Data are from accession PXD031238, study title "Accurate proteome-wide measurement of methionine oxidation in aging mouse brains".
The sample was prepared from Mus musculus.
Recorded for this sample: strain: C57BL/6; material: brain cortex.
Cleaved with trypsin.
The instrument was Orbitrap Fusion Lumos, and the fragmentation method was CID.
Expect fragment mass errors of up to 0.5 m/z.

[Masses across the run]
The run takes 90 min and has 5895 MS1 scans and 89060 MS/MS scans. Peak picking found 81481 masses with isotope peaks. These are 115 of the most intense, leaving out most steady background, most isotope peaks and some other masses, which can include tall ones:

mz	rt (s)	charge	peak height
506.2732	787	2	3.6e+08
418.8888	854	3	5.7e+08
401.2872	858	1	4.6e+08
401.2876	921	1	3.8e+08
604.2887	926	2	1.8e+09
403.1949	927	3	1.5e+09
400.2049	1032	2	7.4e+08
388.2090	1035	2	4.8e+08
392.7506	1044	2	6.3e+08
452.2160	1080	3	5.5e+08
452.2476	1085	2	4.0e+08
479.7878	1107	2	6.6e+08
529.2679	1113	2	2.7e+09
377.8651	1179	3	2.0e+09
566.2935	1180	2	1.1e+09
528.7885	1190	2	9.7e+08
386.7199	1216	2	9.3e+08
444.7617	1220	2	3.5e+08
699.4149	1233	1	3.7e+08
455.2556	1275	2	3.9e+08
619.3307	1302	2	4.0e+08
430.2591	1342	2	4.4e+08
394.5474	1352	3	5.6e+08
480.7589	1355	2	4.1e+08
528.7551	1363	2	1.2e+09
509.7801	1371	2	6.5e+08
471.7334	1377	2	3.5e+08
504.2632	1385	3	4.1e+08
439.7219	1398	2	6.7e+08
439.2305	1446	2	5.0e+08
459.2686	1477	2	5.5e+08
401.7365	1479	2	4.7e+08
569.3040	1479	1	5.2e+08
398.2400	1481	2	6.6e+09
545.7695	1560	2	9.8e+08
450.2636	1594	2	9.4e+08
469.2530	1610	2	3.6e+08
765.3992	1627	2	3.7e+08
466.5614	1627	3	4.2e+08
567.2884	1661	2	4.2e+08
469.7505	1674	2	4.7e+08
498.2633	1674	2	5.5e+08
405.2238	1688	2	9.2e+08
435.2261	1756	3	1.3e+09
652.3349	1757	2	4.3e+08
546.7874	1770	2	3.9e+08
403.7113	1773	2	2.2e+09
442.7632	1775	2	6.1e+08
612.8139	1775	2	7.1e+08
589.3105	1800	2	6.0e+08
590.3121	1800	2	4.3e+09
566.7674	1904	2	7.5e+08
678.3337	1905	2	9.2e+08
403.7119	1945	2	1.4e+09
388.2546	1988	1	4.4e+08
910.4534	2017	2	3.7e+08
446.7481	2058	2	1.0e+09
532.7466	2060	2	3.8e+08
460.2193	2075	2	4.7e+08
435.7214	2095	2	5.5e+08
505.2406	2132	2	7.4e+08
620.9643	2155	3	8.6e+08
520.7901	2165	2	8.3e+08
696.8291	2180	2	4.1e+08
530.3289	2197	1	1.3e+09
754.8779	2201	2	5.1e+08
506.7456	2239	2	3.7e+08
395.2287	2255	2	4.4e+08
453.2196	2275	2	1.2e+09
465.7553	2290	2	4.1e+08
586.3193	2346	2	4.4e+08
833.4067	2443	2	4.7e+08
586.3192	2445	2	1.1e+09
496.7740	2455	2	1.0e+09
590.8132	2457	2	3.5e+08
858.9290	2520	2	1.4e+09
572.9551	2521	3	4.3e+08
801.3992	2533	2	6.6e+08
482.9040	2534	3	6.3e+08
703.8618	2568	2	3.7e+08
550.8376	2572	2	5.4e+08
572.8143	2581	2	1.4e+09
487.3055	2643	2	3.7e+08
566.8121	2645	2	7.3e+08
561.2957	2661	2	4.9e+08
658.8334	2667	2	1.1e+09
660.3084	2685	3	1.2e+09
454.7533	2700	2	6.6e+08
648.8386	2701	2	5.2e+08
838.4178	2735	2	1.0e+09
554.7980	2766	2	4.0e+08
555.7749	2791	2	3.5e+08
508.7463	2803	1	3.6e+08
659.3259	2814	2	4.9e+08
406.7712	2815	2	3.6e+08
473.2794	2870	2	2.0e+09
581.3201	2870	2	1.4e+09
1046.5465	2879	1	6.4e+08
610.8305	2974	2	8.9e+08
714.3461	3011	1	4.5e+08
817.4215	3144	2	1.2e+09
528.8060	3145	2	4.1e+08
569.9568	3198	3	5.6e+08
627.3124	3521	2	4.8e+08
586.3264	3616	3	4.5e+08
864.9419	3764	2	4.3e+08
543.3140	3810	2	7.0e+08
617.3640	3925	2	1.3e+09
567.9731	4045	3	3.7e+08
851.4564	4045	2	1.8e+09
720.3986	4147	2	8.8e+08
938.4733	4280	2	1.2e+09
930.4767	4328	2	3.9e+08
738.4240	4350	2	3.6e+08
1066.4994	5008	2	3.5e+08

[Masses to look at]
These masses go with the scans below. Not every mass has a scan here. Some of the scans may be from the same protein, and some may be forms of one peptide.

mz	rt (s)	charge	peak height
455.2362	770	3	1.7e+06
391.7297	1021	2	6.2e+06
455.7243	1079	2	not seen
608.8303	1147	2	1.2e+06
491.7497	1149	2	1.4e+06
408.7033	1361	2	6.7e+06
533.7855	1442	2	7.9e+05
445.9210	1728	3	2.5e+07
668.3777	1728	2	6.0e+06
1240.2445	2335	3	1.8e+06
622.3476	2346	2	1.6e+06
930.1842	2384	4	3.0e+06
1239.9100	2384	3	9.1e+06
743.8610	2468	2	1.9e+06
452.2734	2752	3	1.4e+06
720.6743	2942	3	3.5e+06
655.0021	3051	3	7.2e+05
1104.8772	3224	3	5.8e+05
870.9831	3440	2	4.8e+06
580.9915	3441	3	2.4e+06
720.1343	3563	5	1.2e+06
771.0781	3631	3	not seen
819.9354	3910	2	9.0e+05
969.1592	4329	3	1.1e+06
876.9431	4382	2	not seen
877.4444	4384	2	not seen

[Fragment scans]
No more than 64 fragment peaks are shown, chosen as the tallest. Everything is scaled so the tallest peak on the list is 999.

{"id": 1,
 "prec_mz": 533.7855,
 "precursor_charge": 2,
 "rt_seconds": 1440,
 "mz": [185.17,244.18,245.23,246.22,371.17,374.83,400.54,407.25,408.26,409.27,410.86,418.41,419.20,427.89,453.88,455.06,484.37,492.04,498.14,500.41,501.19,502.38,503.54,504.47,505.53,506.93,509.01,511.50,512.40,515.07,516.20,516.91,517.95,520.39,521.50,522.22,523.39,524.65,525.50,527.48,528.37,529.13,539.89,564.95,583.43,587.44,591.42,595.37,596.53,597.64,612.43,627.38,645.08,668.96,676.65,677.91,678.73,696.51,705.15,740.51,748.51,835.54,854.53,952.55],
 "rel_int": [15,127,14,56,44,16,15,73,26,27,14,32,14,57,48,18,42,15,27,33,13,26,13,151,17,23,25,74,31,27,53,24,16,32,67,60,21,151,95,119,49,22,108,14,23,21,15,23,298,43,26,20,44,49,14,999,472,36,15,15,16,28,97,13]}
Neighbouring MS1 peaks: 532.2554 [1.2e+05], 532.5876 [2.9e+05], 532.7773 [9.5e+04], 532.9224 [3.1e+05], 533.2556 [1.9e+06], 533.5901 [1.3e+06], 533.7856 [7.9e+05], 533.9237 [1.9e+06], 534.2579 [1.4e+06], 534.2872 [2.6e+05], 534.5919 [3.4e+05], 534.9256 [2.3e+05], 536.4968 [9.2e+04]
Assignment: VLNQQLTNH (confidence 95%)
Source protein: Dynamin-1 (Dnm1, P39053) (or a close relative)
Peak identities: 371.17 (y(3)), 427.89 (y(7)^2), 524.65 (p-H2O^2), 583.43 (b(5)), 595.37 (y(5)-NH3), 612.43 (y(5)), 696.51 (b(6)), 854.53 (y(7))

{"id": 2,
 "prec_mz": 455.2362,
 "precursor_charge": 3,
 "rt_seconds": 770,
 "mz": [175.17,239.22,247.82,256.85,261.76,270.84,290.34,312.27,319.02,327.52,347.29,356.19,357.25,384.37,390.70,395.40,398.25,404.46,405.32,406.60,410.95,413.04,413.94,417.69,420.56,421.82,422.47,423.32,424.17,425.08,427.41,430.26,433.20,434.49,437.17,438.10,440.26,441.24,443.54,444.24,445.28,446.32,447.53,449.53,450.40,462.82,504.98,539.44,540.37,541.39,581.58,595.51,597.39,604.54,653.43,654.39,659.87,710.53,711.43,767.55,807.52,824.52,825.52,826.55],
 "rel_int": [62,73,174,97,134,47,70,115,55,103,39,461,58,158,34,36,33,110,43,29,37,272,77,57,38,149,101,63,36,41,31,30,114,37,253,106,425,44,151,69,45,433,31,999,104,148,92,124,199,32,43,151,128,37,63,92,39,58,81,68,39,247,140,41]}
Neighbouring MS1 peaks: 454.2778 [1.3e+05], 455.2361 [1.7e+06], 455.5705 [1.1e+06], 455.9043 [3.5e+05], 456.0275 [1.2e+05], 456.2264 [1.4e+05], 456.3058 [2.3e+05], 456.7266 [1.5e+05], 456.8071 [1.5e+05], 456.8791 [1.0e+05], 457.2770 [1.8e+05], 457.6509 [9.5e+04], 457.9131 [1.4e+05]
Assignment: QQAIPDSTVEFK isolated at M+1 (confidence 98%)
Source protein: Titin (Ttn, A2ASS6)
Peak identities: 261.76 (y(4)^2), 312.27 (y(5)^2), 327.52 (b(6)^2), 653.43 (b(6))

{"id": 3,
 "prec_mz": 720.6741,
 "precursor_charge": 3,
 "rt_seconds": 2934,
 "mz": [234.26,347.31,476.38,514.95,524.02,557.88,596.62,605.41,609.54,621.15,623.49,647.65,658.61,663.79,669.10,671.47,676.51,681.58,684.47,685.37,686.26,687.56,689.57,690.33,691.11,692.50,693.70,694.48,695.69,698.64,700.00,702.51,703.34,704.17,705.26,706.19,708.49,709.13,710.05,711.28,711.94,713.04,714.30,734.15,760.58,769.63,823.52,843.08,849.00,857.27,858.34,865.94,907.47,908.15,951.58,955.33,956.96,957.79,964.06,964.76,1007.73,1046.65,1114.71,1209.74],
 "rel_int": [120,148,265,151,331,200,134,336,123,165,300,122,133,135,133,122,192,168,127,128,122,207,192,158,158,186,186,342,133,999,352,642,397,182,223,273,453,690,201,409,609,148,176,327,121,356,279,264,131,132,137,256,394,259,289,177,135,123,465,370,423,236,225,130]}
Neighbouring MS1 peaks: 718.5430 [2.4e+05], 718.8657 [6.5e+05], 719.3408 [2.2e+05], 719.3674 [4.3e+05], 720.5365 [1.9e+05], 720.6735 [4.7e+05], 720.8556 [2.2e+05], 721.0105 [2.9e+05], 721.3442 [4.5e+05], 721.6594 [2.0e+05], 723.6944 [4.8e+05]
Assignment: QTTVSN[+0.9840]SQQAYQEAFEISK (confidence 70%); else QTTVSNSQ[+0.9840]QAYQEAFEISK (confidence 10%); else QTTVSNSQQ[+0.9840]AYQEAFEISK (confidence 10%); else Q[+0.9840]TTVSNSQQAYQEAFEISK (confidence 5%)
Source protein: 14-3-3 protein beta/alpha (Ywhab, Q9CQV8)
Peak identities, assuming the first: 234.26 (y(2)), 347.31 (y(3)), 476.38 (y(4)), 514.95 (b(10)-H2O^2), 524.02 (b(10)^2), 557.88 (y(9)^2), 605.41 (b(11)^2), 623.49 (y(5)), 694.48 (y(6)), 734.15 (b(13)^2), 760.58 (b(14)-H2O^2), 769.63 (b(14)^2), 823.52 (y(7)), 843.08 (b(15)^2), 865.94 (y(15)^2), 907.47 (b(16)^2), 951.58 (y(8)), 964.06 (b(17)^2), 1007.73 (b(18)^2), 1046.65 (b(10)), 1114.71 (y(9)), 1209.74 (b(11))

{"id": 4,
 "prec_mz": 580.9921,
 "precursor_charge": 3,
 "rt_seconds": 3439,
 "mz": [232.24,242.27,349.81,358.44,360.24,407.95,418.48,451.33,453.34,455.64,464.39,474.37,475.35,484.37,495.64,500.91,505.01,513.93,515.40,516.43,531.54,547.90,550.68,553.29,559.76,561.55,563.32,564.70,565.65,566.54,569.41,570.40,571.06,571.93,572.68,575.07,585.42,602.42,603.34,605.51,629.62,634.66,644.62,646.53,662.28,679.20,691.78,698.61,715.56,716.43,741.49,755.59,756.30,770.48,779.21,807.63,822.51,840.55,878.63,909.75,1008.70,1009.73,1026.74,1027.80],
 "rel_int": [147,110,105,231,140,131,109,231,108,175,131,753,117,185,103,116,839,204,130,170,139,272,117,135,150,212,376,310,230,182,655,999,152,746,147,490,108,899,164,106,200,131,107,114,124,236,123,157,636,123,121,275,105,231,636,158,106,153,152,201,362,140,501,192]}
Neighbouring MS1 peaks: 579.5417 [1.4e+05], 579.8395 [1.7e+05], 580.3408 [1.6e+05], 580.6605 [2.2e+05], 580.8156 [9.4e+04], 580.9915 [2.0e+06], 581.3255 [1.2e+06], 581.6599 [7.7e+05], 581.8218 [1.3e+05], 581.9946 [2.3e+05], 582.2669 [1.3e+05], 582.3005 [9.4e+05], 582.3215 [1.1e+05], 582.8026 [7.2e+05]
Assignment: LASIVEQVSVLQNQGR (confidence 99%)
Source protein: Delta-1-pyrroline-5-carboxylate synthase (Aldh18a1, Q9Z110)
Peak identities: 232.24 (y(2)), 358.44 (y(6)^2), 360.24 (y(3)), 407.95 (y(7)^2), 451.33 (y(8)^2), 464.39 (b(9)^2), 474.37 (y(4)), 475.35 (y(4) 13C), 484.37 (b(5)), 500.91 (y(9)^2), 505.01 (b(10)-H2O^2), 513.93 (b(10)^2), 564.70 (y(10)^2), 570.40 (b(11)^2), 575.07 (p-H2O^3), 585.42 (y(5)-NH3 or a(6)), 602.42 (y(5)), 603.34 (y(5) 13C), 629.62 (y(11)^2), 634.66 (b(12)^2), 679.20 (y(12)^2), 691.78 (b(13)^2), 715.56 (y(6)), 716.43 (y(6) 13C), 741.49 (b(7)), 755.59 (b(14)^2), 779.21 (y(14)^2), 840.55 (b(8)), 1026.74 (b(10)), 1027.80 (b(10) 13C)

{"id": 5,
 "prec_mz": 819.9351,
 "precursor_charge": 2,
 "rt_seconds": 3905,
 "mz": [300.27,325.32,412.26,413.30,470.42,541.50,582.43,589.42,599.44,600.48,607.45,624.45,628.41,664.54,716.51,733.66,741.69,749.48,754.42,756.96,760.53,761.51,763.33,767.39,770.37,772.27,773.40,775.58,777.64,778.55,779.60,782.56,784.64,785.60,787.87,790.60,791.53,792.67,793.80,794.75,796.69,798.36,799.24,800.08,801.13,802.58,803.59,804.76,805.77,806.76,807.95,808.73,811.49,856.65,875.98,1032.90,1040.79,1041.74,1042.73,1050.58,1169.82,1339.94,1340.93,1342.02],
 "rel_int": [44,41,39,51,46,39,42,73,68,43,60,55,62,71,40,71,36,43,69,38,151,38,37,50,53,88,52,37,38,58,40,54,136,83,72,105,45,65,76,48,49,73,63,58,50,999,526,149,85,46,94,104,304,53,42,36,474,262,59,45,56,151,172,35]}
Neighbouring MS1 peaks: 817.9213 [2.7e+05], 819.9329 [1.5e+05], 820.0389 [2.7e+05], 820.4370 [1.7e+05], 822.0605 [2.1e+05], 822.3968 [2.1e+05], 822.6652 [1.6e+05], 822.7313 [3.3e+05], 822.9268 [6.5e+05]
Assignment: LRHM[+15.9949]HRSGVQPFR isolated at M+2 (confidence 60%)
Source protein: Delta-1-pyrroline-5-carboxylate synthase (Aldh18a1, Q9Z110), if the peptide is right
Peak identities: 628.41 (y(5)-H2O), 772.27 (y(7)-H2O), 790.60 (y(7)), 791.53 (y(7) 13C)

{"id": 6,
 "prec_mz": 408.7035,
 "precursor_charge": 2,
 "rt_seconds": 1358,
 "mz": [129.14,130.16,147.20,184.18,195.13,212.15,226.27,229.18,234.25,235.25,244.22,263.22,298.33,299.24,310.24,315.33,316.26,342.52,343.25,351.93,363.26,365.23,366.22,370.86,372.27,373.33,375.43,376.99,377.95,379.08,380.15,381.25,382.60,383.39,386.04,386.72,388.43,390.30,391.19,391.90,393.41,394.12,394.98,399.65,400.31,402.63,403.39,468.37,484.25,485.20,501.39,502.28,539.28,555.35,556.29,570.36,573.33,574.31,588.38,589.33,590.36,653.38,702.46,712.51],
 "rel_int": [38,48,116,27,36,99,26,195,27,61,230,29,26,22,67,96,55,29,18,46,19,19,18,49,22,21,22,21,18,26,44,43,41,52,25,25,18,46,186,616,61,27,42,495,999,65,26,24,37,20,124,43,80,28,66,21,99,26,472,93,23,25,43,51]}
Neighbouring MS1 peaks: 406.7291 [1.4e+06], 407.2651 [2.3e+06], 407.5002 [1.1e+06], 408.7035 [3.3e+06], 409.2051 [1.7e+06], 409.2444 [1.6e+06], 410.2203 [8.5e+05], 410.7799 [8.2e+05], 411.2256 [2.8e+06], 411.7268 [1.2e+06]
Assignment: NNSWAPK (confidence 99%)
Source protein: Protein unc-13 homolog A (Unc13a, Q4KUS2)
Peak identities: 129.14 (y(1)-H2O), 130.16 (y(1)-NH3), 147.20 (y(1)), 212.15 (b(2)-NH3), 226.27 (y(2)-H2O), 229.18 (b(2)), 244.22 (y(2)), 315.33 (y(3)), 316.26 (b(3)), 399.65 (p-H2O^2), 501.39 (y(4)), 555.35 (b(5)-H2O), 556.29 (b(5)-NH3), 570.36 (y(5)-H2O), 573.33 (b(5)), 574.31 (b(5) 13C), 588.38 (y(5)), 589.33 (y(5) 13C), 653.38 (b(6)-NH3), 702.46 (y(6))

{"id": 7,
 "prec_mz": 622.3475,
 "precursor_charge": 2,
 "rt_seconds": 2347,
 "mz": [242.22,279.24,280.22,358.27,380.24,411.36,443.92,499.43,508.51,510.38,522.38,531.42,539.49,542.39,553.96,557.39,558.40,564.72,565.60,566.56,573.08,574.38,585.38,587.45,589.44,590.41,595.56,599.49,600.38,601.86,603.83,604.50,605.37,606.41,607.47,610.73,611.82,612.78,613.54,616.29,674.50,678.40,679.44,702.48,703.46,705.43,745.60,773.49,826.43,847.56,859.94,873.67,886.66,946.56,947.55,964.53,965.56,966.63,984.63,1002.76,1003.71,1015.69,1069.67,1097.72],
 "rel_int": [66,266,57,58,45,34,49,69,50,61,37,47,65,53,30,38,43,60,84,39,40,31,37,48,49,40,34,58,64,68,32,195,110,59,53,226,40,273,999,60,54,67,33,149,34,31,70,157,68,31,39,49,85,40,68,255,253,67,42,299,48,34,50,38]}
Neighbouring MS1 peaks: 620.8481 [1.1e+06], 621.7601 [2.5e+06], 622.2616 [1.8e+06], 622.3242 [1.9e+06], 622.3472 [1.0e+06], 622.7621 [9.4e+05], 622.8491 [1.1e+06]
Assignment: LQEQASDLVLK (confidence 99%)
Source protein: Family with sequence similarity 184, member A (Fam184a, E9PW83)
Peak identities: 499.43 (b(4)), 587.45 (y(5)), 613.54 (p-H2O^2), 674.50 (y(6)), 745.60 (y(7)), 873.67 (y(8)), 1002.76 (y(9)), 1003.71 (y(9) 13C), 1097.72 (b(10))

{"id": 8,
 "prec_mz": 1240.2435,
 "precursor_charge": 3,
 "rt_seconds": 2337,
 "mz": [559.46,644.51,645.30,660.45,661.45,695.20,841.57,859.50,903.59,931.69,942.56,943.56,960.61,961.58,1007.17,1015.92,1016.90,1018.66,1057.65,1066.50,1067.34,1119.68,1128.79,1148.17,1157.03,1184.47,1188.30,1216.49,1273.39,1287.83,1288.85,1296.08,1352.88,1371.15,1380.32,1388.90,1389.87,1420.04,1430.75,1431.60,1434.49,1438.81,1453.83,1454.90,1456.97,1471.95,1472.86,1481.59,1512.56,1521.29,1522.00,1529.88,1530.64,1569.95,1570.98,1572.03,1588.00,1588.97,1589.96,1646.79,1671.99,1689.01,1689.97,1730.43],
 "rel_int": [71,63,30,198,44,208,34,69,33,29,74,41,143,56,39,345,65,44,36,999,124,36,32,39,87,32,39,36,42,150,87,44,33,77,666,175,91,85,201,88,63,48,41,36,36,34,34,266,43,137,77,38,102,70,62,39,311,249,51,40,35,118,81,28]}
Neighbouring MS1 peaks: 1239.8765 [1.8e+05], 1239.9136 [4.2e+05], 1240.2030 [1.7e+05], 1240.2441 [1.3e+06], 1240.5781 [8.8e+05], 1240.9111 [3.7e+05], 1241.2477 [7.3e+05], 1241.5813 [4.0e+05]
Assignment: unassigned

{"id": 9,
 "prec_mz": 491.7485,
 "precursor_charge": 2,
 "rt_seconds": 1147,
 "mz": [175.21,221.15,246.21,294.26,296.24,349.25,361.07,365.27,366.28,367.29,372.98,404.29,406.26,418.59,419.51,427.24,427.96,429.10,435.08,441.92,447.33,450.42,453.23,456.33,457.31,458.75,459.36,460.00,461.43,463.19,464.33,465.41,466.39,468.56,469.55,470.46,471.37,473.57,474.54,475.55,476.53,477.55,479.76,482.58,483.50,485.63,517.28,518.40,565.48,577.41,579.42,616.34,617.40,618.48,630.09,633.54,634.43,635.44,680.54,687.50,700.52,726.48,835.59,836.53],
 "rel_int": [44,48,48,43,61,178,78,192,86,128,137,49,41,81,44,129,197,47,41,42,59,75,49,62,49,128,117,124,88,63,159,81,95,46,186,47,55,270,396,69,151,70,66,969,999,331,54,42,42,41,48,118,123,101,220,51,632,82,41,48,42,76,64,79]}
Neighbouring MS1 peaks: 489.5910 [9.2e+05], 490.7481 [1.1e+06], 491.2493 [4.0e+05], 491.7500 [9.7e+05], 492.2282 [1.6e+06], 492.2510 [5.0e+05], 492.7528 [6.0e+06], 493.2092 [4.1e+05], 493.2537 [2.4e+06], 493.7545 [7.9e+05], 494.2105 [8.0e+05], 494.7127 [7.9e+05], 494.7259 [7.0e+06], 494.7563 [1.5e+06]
Assignment: YGKGLCWR (confidence 75%)
Source protein: Zinc finger CCCH-type antiviral protein 1 (Zc3hav1, Q3UPF5), if the peptide is right
Peak identities: 175.21 (y(1)), 221.15 (b(2)), 349.25 (b(3)), 406.26 (b(4)), 447.33 (y(3)-NH3), 464.33 (y(3)), 482.58 (p-H2O^2), 577.41 (y(4)), 617.40 (y(5)-NH3), 634.43 (y(5)), 635.44 (y(5) 13C)

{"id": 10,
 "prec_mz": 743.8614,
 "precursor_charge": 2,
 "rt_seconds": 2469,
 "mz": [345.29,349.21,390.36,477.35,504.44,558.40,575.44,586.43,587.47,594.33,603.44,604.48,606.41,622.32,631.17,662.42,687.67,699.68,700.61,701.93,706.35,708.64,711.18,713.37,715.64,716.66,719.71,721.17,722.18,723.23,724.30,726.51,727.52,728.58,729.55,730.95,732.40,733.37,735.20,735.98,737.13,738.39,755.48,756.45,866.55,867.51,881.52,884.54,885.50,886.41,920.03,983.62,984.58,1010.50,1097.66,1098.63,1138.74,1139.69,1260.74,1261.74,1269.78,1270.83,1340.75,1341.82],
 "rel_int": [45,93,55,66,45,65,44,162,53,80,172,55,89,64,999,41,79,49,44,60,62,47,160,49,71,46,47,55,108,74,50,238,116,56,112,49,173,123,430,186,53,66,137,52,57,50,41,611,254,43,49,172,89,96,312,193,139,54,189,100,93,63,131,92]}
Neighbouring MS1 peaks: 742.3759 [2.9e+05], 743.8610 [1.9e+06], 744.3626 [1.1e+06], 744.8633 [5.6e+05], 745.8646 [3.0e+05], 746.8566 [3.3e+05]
Assignment: LLYNVEM[+15.9949]EQMAK isolated at M+2 (confidence 85%); else SEFYLDENRSVK (confidence 5%)
Source protein: Brefeldin A-inhibited guanine nucleotide-exchange protein 2 (Arfgef2, A2A5R2)
Peak identities, assuming the first: 349.21 (y(3)), 390.36 (b(3)), 477.35 (y(4)), 504.44 (b(4)), 575.44 (a(5)), 586.43 (b(5)-NH3), 587.47 (b(5)-NH3 13C), 603.44 (b(5)), 604.48 (b(5) 13C), 606.41 (y(5)), 732.40 (b(6))

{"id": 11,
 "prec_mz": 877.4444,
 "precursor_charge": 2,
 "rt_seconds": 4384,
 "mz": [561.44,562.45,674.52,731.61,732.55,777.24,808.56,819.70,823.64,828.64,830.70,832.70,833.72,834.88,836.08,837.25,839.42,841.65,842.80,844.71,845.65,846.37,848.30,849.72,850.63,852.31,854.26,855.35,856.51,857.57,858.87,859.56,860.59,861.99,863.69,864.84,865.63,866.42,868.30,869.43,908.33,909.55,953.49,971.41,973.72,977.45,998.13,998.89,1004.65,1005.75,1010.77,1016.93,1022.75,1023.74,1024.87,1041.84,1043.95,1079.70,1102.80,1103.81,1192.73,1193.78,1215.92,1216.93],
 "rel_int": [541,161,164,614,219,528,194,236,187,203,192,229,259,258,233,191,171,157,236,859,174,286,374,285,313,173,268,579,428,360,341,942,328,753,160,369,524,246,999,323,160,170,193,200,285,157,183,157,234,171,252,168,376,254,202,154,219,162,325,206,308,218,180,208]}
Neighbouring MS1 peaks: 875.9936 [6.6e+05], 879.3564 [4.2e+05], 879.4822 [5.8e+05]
Assignment: SM[+15.9949]TAELEELGLSLVDK isolated at M+3 (confidence 55%)
Source protein: SH3 and multiple ankyrin repeat domains protein 2 (Shank2, Q80Z38), if the peptide is right
Peak identities: 561.44 (y(5)), 562.45 (y(5) 13C), 674.52 (y(6)), 731.61 (y(7)), 732.55 (y(7) 13C), 832.70 (y(15)^2), 844.71 (y(8)), 845.65 (y(8) 13C), 973.72 (y(9)), 1102.80 (y(10)), 1103.81 (y(10) 13C), 1215.92 (y(11))

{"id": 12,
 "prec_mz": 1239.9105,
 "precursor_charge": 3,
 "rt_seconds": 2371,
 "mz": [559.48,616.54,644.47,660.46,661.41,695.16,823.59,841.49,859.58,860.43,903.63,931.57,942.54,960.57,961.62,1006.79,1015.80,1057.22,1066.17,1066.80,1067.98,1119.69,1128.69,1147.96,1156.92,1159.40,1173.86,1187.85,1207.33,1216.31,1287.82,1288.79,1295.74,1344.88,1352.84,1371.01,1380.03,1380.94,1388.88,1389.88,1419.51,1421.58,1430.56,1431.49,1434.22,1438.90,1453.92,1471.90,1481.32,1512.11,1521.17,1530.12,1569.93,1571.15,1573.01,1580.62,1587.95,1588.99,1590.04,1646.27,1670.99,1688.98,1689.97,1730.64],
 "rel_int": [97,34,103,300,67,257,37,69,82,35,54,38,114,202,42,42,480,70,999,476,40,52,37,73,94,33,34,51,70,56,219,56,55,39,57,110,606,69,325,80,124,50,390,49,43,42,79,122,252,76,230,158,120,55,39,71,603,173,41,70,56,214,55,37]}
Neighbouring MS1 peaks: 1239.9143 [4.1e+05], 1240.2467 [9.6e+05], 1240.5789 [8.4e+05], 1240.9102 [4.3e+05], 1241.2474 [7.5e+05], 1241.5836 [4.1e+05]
Assignment: SATPATDGSATPATDGSVTPATDGSITPATDGSVTPATDR (confidence 90%)
Source protein: CaM kinase-like vesicle-associated protein (Camkv, Q3UHL1)
Peak identities: 559.48 (y(5)), 644.47 (b(7)), 660.46 (y(6)), 661.41 (y(6) 13C), 695.16 (y(14)^2), 823.59 (y(17)^2), 841.49 (b(10)-H2O), 859.58 (b(10)), 860.43 (b(10) 13C), 903.63 (y(9)), 942.54 (b(11)-H2O), 960.57 (b(11)), 961.62 (b(11) 13C), 1006.79 (y(21)-H2O^2), 1015.80 (y(21)^2), 1119.69 (y(11)), 1128.69 (b(13)), 1156.92 (b(26)-H2O^2), 1159.40 (y(24)^2), 1187.85 (y(25)^2), 1207.33 (b(27)-H2O^2), 1216.31 (b(27)^2), 1287.82 (y(13)), 1288.79 (y(13) 13C), 1295.74 (y(27)^2), 1344.88 (b(15)), 1371.01 (y(29)-H2O^2), 1380.03 (y(29)^2), 1388.88 (y(14)), 1389.88 (y(14) 13C), 1430.56 (y(30)^2), 1521.17 (b(34)-H2O^2), 1530.12 (b(34)^2), 1569.93 (b(18)-H2O), 1580.62 (b(35)^2), 1587.95 (b(18)), 1588.99 (y(16)), 1590.04 (y(16) 13C), 1670.99 (b(19)-H2O), 1688.98 (b(19)), 1689.97 (b(19) 13C)

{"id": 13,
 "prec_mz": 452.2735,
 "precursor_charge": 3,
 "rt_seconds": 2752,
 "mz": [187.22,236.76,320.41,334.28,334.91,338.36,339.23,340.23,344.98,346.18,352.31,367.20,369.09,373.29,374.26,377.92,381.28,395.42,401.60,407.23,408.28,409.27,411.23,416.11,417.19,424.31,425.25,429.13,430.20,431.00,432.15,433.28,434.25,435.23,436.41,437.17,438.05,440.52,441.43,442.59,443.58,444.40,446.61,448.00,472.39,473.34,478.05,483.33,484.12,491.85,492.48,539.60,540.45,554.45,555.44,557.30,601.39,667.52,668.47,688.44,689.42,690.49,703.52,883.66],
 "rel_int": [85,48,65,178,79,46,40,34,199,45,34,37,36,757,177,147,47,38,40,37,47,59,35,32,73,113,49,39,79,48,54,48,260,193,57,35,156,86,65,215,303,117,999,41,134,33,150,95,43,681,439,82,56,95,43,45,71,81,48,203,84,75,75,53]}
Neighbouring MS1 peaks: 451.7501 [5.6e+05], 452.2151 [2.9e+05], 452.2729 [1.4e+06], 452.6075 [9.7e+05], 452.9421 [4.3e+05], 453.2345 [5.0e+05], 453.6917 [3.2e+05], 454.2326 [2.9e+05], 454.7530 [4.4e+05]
Assignment: KLAQLLSEVPTR (confidence 99%)
Source protein: UPF0606 protein KIAA1549 (Kiaa1549, Q68FD9)
Peak identities: 187.22 (y(3)^2), 236.76 (y(4)^2), 334.28 (b(6)^2), 344.98 (y(6)^2), 373.29 (y(3)), 374.26 (y(3) 13C), 377.92 (b(7)^2), 424.31 (b(4)-NH3), 442.59 (b(8)^2), 446.61 (p-H2O^3), 472.39 (y(4)), 473.34 (y(4) 13C), 491.85 (b(9)^2), 554.45 (b(5)), 555.44 (b(5) 13C), 601.39 (y(5)), 667.52 (b(6)), 688.44 (y(6)), 689.42 (y(6) 13C), 883.66 (b(8))

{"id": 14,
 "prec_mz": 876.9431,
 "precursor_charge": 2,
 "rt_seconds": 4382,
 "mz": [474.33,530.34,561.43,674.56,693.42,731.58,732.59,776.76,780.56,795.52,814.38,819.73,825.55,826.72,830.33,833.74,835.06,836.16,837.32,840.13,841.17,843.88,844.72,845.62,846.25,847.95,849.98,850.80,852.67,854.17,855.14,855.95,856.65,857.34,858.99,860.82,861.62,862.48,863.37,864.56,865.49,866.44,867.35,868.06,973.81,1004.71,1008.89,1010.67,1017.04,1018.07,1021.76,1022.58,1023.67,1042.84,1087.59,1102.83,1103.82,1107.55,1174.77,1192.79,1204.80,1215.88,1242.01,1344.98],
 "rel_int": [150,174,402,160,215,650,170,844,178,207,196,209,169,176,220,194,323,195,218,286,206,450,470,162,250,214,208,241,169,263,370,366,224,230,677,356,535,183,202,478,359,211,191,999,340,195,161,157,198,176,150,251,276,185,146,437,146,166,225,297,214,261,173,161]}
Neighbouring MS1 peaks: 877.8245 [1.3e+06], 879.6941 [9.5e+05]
Assignment: SM[+15.9949]TAELEELGLSLVDK isolated at M+2 (confidence 80%)
Source protein: SH3 and multiple ankyrin repeat domains protein 2 (Shank2, Q80Z38), if the peptide is right
Peak identities: 474.33 (y(4)), 561.43 (y(5)), 674.56 (y(6)), 731.58 (y(7)), 732.59 (y(7) 13C), 826.72 (y(8)-H2O), 844.72 (y(8)), 845.62 (y(8) 13C), 973.81 (y(9)), 1102.83 (y(10)), 1103.82 (y(10) 13C), 1215.88 (y(11)), 1344.98 (y(12))

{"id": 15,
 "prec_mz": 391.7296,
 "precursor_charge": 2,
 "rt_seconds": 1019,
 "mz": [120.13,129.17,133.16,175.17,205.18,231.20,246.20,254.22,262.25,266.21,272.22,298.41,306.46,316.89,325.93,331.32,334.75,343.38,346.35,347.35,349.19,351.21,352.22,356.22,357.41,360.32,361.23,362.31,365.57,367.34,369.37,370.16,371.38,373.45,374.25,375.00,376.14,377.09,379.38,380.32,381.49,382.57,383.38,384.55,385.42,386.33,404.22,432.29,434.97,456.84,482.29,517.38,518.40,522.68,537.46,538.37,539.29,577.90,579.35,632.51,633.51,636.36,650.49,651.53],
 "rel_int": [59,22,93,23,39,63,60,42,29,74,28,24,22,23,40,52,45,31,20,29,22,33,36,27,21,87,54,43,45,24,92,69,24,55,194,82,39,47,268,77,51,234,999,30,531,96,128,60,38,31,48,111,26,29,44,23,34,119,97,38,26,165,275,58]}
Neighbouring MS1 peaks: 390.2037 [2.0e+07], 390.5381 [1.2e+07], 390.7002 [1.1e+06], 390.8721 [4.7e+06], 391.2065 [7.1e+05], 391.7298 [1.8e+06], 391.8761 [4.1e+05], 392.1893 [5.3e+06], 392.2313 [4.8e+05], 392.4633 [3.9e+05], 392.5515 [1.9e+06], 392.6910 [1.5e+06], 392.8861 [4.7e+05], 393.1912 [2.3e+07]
Assignment: QHLGVTK (confidence 60%)
Source protein: U3 small nucleolar RNA-associated protein 4 homolog (Utp4, Q8R2N2), if the peptide is right
Peak identities: 129.17 (y(1)-H2O), 231.20 (y(2)-NH3), 266.21 (b(2)), 347.35 (y(3)), 351.21 (a(3)), 379.38 (b(3)), 380.32 (b(3) 13C), 382.57 (p-H2O^2), 404.22 (y(4)), 517.38 (y(5)), 636.36 (b(6))

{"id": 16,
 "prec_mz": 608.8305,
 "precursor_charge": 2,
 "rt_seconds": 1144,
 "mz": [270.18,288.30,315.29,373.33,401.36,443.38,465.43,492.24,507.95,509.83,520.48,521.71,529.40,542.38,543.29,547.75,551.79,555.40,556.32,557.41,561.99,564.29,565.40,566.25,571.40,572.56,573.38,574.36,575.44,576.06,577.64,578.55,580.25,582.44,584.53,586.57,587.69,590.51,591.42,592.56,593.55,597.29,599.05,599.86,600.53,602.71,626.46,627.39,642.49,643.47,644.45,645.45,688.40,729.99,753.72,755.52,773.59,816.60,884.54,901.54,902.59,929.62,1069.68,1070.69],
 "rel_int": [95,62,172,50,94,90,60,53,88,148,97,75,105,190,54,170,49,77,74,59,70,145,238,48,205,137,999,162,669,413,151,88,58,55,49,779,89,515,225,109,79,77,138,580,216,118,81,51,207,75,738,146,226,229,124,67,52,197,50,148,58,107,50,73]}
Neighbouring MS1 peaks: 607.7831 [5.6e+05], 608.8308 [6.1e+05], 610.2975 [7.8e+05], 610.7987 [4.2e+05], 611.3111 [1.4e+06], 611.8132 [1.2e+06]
Assignment: SSIIKDPSNQK (confidence 99%)
Source protein: Inactive phospholipase C-like protein 1 (Plcl1, Q3USB7)
Peak identities: 270.18 (b(3)-H2O), 288.30 (b(3)), 373.33 (a(4)), 401.36 (b(4)), 465.43 (y(8)^2), 529.40 (b(5)), 555.40 (y(5)-H2O), 565.40 (y(10)^2), 573.38 (y(5)), 574.36 (y(5) 13C), 599.86 (p-H2O^2), 626.46 (b(6)-H2O), 644.45 (b(6)), 645.45 (b(6) 13C), 688.40 (y(6)), 816.60 (y(7)), 929.62 (y(8)), 1070.69 (b(10))

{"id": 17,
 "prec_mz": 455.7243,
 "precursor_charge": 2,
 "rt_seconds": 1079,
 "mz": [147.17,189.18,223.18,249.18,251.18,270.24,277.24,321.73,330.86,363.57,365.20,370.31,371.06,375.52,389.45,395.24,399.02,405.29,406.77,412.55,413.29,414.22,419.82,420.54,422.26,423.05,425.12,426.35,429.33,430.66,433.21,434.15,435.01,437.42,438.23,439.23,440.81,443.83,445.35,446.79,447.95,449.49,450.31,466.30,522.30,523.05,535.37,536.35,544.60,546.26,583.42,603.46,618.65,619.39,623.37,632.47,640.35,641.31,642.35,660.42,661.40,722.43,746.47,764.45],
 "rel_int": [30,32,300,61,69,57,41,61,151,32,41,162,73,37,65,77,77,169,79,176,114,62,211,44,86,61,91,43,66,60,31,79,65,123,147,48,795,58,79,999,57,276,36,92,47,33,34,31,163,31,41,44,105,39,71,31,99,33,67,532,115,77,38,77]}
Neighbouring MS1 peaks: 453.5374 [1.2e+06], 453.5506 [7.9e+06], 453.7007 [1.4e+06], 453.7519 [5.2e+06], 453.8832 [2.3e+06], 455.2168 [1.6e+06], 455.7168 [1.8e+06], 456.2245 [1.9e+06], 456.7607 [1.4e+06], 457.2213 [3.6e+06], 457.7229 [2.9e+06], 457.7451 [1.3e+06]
Assignment: SYGHTFAK (confidence 98%)
Source protein: Brefeldin A-inhibited guanine nucleotide-exchange protein 2 (Arfgef2, A2A5R2)
Peak identities: 147.17 (y(1)), 223.18 (a(2)), 251.18 (b(2)), 330.86 (y(6)^2), 365.20 (y(3)), 412.55 (y(7)^2), 445.35 (b(4)), 446.79 (p-H2O^2), 466.30 (y(4)), 546.26 (b(5)), 603.46 (y(5)), 642.35 (y(6)-H2O), 660.42 (y(6)), 661.40 (y(6) 13C), 746.47 (b(7)-H2O), 764.45 (b(7))

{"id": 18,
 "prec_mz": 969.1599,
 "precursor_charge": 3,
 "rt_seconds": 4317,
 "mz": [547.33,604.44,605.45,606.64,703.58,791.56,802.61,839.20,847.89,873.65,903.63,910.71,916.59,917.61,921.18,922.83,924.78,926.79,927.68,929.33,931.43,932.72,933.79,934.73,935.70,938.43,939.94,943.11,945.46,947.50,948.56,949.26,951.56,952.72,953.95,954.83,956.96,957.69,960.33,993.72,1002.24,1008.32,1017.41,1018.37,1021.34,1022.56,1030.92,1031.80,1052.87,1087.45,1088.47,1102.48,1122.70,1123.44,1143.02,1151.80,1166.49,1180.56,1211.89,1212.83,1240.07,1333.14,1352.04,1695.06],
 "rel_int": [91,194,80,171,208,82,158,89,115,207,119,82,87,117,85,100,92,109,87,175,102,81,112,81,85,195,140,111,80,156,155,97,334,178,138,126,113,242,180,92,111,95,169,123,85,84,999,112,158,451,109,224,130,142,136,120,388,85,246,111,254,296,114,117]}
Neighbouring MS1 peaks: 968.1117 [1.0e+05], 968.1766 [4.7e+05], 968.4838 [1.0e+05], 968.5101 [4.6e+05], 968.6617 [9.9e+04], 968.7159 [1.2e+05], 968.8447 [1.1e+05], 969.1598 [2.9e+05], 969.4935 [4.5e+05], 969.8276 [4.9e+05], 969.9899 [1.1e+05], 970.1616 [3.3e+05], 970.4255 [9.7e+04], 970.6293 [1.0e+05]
Assignment: LQDAFSAIGQNADLDLPQIAVVGGQSAGK plus a sodium ion in place of a proton (+21.982 Da), site not determined (confidence 90%)
Source protein: Dynamin-1 (Dnm1, P39053)
Peak identities: 547.33 (y(6)), 604.44 (y(7)), 605.45 (y(7) 13C), 606.64 (y(13)^2), 703.58 (y(8)), 791.56 (b(15)^2), 802.61 (y(9)), 839.20 (b(16)-H2O^2), 873.65 (y(10)), 903.63 (b(9)), 938.43 (y(19)^2), 951.56 (b(18)-H2O^2), 1002.24 (y(20)^2), 1008.32 (b(19)-H2O^2), 1017.41 (b(19)^2), 1030.92 (y(21)^2), 1052.87 (b(20)^2), 1087.45 (y(22)^2), 1102.48 (b(21)^2), 1122.70 (y(23)^2), 1151.80 (b(22)^2), 1166.49 (y(24)^2), 1180.56 (b(23)^2), 1211.89 (y(13)), 1212.83 (y(13) 13C), 1240.07 (y(25)^2), 1333.14 (y(27)^2), 1352.04 (b(27)^2), 1695.06 (b(16))

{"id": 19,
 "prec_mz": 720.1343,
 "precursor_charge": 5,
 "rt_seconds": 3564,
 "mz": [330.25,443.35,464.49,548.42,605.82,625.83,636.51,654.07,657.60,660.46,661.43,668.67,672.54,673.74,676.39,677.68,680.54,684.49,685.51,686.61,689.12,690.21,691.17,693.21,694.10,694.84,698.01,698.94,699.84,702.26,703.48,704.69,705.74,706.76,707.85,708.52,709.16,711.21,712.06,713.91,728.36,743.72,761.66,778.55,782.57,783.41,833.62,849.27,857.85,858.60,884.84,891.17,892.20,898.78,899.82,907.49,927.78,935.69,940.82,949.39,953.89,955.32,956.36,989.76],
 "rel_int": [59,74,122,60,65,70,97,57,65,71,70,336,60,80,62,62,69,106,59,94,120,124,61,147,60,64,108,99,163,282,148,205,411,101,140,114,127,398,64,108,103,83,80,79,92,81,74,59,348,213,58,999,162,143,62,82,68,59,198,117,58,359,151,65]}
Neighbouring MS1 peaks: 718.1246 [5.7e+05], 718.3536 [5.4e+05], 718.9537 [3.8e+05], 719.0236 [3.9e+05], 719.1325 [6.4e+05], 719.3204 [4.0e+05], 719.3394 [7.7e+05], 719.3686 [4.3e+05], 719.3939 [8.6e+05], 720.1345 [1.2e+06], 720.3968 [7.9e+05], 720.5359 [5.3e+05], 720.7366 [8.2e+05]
Assignment: no peptide assigned

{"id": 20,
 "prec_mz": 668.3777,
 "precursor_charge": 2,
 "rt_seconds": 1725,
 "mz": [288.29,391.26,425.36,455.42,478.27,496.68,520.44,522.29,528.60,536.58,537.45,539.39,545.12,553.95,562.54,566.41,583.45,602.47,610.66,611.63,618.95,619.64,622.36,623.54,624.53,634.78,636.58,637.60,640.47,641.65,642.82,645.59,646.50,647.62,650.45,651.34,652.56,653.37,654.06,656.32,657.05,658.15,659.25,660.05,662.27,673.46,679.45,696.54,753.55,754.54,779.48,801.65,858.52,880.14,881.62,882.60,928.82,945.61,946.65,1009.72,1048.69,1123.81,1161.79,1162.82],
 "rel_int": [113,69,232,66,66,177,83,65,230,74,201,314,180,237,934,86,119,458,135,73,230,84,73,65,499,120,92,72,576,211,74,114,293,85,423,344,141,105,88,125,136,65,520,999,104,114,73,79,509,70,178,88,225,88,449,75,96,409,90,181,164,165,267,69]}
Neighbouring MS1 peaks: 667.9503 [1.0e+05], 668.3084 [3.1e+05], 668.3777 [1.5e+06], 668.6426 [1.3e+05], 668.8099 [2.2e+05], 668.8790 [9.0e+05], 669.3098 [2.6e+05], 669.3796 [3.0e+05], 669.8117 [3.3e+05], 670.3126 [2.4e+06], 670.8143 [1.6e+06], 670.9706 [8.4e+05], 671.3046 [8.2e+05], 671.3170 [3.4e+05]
Relative to scan 1, this peptide measures about 269.18 Da heavier. Recurring here: that scan's b(5) and b(6). Moved by the same mass, divided by the ion's charge: that scan's y(3) to 640.47 (y(5) here), y(5) to 881.62 (y(7) here), y(7) to 1123.81 (y(9) here), y(7)^2 to 562.54 (y(9)^2 here).
Assignment: VLNQQLTNHIR (confidence 99%)
Source protein: Dynamin-1 (Dnm1, P39053) (or a close relative)
Peak identities: 288.29 (y(2)), 425.36 (y(3)), 455.42 (b(4)), 522.29 (y(4)-NH3), 539.39 (y(4)), 562.54 (y(9)^2), 566.41 (b(5)-NH3), 583.45 (b(5)), 618.95 (y(10)^2), 622.36 (y(5)-H2O), 640.47 (y(5)), 641.65 (y(5) 13C), 659.25 (p-H2O^2), 679.45 (b(6)-NH3), 696.54 (b(6)), 753.55 (y(6)), 754.54 (y(6) 13C), 779.48 (b(7)-H2O), 881.62 (y(7)), 882.60 (y(7) 13C), 1009.72 (y(8)), 1048.69 (b(9)), 1123.81 (y(9)), 1161.79 (b(10)), 1162.82 (b(10) 13C)

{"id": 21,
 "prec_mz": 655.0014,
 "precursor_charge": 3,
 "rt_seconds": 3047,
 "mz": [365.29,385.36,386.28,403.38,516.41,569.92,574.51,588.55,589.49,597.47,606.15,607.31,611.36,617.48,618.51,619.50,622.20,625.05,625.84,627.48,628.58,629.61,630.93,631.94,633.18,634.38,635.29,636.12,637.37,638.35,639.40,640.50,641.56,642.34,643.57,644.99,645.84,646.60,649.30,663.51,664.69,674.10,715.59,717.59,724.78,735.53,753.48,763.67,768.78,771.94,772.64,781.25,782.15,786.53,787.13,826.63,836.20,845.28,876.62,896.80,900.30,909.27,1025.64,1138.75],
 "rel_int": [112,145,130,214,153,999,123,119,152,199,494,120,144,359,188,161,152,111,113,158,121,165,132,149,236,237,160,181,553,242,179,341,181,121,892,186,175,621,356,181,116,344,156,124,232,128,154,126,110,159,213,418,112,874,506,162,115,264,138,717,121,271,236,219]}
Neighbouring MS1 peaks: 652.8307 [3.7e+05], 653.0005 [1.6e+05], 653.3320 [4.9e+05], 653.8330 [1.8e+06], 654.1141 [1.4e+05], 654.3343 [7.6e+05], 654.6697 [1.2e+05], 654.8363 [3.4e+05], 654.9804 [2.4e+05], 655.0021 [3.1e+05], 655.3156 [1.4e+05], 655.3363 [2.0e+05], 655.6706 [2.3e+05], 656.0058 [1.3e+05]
Assignment: NHLLSSTPATDYFLQQK (confidence 99%)
Source protein: Oxysterol-binding protein-related protein 8 (Osbpl8, B9EJ86)
Peak identities: 365.29 (b(3)), 403.38 (y(3)), 516.41 (y(4)), 606.15 (y(10)^2), 634.38 (b(6)-H2O), 649.30 (p-H2O^3), 663.51 (y(5)), 753.48 (b(7)), 781.25 (b(14)^2), 826.63 (y(6)), 845.28 (b(15)^2), 909.27 (b(16)^2)

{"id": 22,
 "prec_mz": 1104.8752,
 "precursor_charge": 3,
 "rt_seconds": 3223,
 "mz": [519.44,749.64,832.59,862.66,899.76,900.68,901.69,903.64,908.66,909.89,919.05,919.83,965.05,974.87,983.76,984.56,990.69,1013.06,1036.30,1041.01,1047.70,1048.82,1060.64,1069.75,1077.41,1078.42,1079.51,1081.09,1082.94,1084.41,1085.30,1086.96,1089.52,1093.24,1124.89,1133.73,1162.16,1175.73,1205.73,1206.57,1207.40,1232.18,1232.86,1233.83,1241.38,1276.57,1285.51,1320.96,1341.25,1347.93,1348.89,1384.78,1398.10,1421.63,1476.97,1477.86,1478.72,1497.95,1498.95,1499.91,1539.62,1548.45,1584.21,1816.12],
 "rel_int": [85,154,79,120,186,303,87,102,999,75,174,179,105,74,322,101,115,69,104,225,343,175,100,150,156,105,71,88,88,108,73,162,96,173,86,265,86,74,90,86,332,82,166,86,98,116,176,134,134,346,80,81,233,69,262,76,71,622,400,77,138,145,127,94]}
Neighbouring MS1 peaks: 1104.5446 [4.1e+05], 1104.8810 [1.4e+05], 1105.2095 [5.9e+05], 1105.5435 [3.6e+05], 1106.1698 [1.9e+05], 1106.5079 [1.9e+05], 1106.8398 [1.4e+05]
Assignment: TGAAGDSLARPEEELPEIEN[+0.9840]GQGSAAEISTIAK (confidence 98%)
Source protein: Protein phosphatase 1 regulatory subunit 29 (Elfn2, Q68FM6)
Peak identities: 519.44 (y(5)), 749.64 (b(15)^2), 832.59 (y(8)), 862.66 (b(17)^2), 899.76 (y(18)-H2O^2), 900.68 (b(10)), 901.69 (b(10) 13C), 903.64 (y(9)), 908.66 (y(18)^2), 965.05 (y(19)^2), 974.87 (b(19)-H2O^2), 983.76 (b(19)^2), 990.69 (y(10)), 1041.01 (b(20)^2), 1047.70 (y(11)), 1048.82 (y(11) 13C), 1069.75 (b(21)^2), 1124.89 (b(22)-H2O^2), 1133.73 (b(22)^2), 1162.16 (b(23)^2), 1175.73 (y(12)), 1205.73 (b(24)^2), 1207.40 (y(23)^2), 1232.86 (y(13)), 1233.83 (y(13) 13C), 1241.38 (b(25)^2), 1276.57 (y(24)-H2O^2 or b(26)^2), 1285.51 (y(24)^2), 1320.96 (y(25)^2), 1341.25 (b(27)^2), 1347.93 (y(14)), 1348.89 (y(14) 13C), 1384.78 (b(14)), 1398.10 (b(28)^2), 1476.97 (y(15)), 1477.86 (y(15) 13C), 1497.95 (b(15)), 1498.95 (b(15) 13C), 1539.62 (b(31)-H2O^2), 1548.45 (b(31)^2), 1584.21 (b(32)^2), 1816.12 (y(18))

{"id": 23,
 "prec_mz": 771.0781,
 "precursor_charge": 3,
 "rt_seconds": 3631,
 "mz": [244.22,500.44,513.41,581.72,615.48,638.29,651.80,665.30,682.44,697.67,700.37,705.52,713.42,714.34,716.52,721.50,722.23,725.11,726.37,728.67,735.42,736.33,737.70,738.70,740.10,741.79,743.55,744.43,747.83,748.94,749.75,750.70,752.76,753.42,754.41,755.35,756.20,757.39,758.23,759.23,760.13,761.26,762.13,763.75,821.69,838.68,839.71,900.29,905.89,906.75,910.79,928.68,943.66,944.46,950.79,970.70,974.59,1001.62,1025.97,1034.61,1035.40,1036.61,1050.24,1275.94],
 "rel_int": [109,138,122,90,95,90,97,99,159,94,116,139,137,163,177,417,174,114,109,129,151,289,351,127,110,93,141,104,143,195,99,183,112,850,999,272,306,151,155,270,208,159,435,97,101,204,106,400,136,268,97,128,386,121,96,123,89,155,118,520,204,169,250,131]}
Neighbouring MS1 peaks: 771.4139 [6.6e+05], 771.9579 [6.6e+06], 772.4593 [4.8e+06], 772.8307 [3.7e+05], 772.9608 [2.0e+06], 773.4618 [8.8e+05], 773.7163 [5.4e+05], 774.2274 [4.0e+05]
Assignment: LVNVSPDLPNLISSM[+15.9949]NVQQPK isolated at M+2 (confidence 75%)
Source protein: A-kinase anchor protein SPHKAP (Sphkap, Q6NSW3), if the peptide is right
Peak identities: 244.22 (y(2)), 500.44 (y(4)), 513.41 (b(5)), 638.29 (b(12)^2), 713.42 (y(6)), 716.52 (b(14)-H2O^2), 736.33 (y(13)^2), 1034.61 (y(9))

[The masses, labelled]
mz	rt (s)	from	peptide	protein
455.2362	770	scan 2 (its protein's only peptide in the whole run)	QQAIPDSTVEFK isolated at M+1	Ttn (rests on one peptide)
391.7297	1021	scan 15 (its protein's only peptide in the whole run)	QHLGVTK (uncertain)	Utp4, if the peptide is right (rests on one peptide)
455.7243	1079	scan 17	SYGHTFAK	Arfgef2
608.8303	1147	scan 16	SSIIKDPSNQK	Plcl1
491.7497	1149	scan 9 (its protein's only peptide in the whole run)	YGKGLCWR (uncertain)	Zc3hav1, if the peptide is right (rests on one peptide)
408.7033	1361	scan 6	NNSWAPK	Unc13a
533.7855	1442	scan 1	VLNQQLTNH	Dnm1 (or a close relative)
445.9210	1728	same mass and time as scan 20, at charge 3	VLNQQLTNHIR	Dnm1 (or a close relative)
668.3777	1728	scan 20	VLNQQLTNHIR	Dnm1 (or a close relative)
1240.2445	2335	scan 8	unlabelled	-
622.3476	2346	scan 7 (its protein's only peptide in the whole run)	LQEQASDLVLK	Fam184a (rests on one peptide)
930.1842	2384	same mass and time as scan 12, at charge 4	SATPATDGSATPATDGSVTPATDGSITPATDGSVTPATDR	Camkv
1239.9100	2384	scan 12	SATPATDGSATPATDGSVTPATDGSITPATDGSVTPATDR	Camkv
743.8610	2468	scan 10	LLYNVEM[+15.9949]EQMAK isolated at M+2	Arfgef2
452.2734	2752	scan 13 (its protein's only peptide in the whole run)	KLAQLLSEVPTR	Kiaa1549 (rests on one peptide)
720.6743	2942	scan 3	QTTVSN[+0.9840]SQQAYQEAFEISK (site uncertain)	Ywhab
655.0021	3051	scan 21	NHLLSSTPATDYFLQQK	Osbpl8
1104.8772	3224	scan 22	TGAAGDSLARPEEELPEIEN[+0.9840]GQGSAAEISTIAK	Elfn2
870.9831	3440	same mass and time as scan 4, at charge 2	LASIVEQVSVLQNQGR	Aldh18a1
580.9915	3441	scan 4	LASIVEQVSVLQNQGR	Aldh18a1
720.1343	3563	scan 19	unlabelled	-
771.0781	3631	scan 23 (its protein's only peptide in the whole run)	LVNVSPDLPNLISSM[+15.9949]NVQQPK isolated at M+2 (uncertain)	Sphkap, if the peptide is right (rests on one peptide)
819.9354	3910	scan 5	LRHM[+15.9949]HRSGVQPFR isolated at M+2 (uncertain)	Aldh18a1, if the peptide is right
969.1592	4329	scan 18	LQDAFSAIGQNADLDLPQIAVVGGQSAGK + a sodium ion in place of a proton (+21.982 Da) (site open)	Dnm1
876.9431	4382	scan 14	SM[+15.9949]TAELEELGLSLVDK isolated at M+2 (uncertain)	Shank2, if the peptide is right
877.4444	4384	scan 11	SM[+15.9949]TAELEELGLSLVDK isolated at M+3 (uncertain)	Shank2, if the peptide is right

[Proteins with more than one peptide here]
- Scans 1, 18 and 20: 3 peptides of Dynamin-1 (Dnm1, P39053). These scans cover residues 16-44 and 280-290 of its 867 residues. 2 of the peptides could also come from a close relative.
- Scans 10 and 17: 2 peptides of Brefeldin A-inhibited guanine nucleotide-exchange protein 2 (Arfgef2, A2A5R2). These scans cover residues 861-872 and 1368-1375 of its 1792 residues.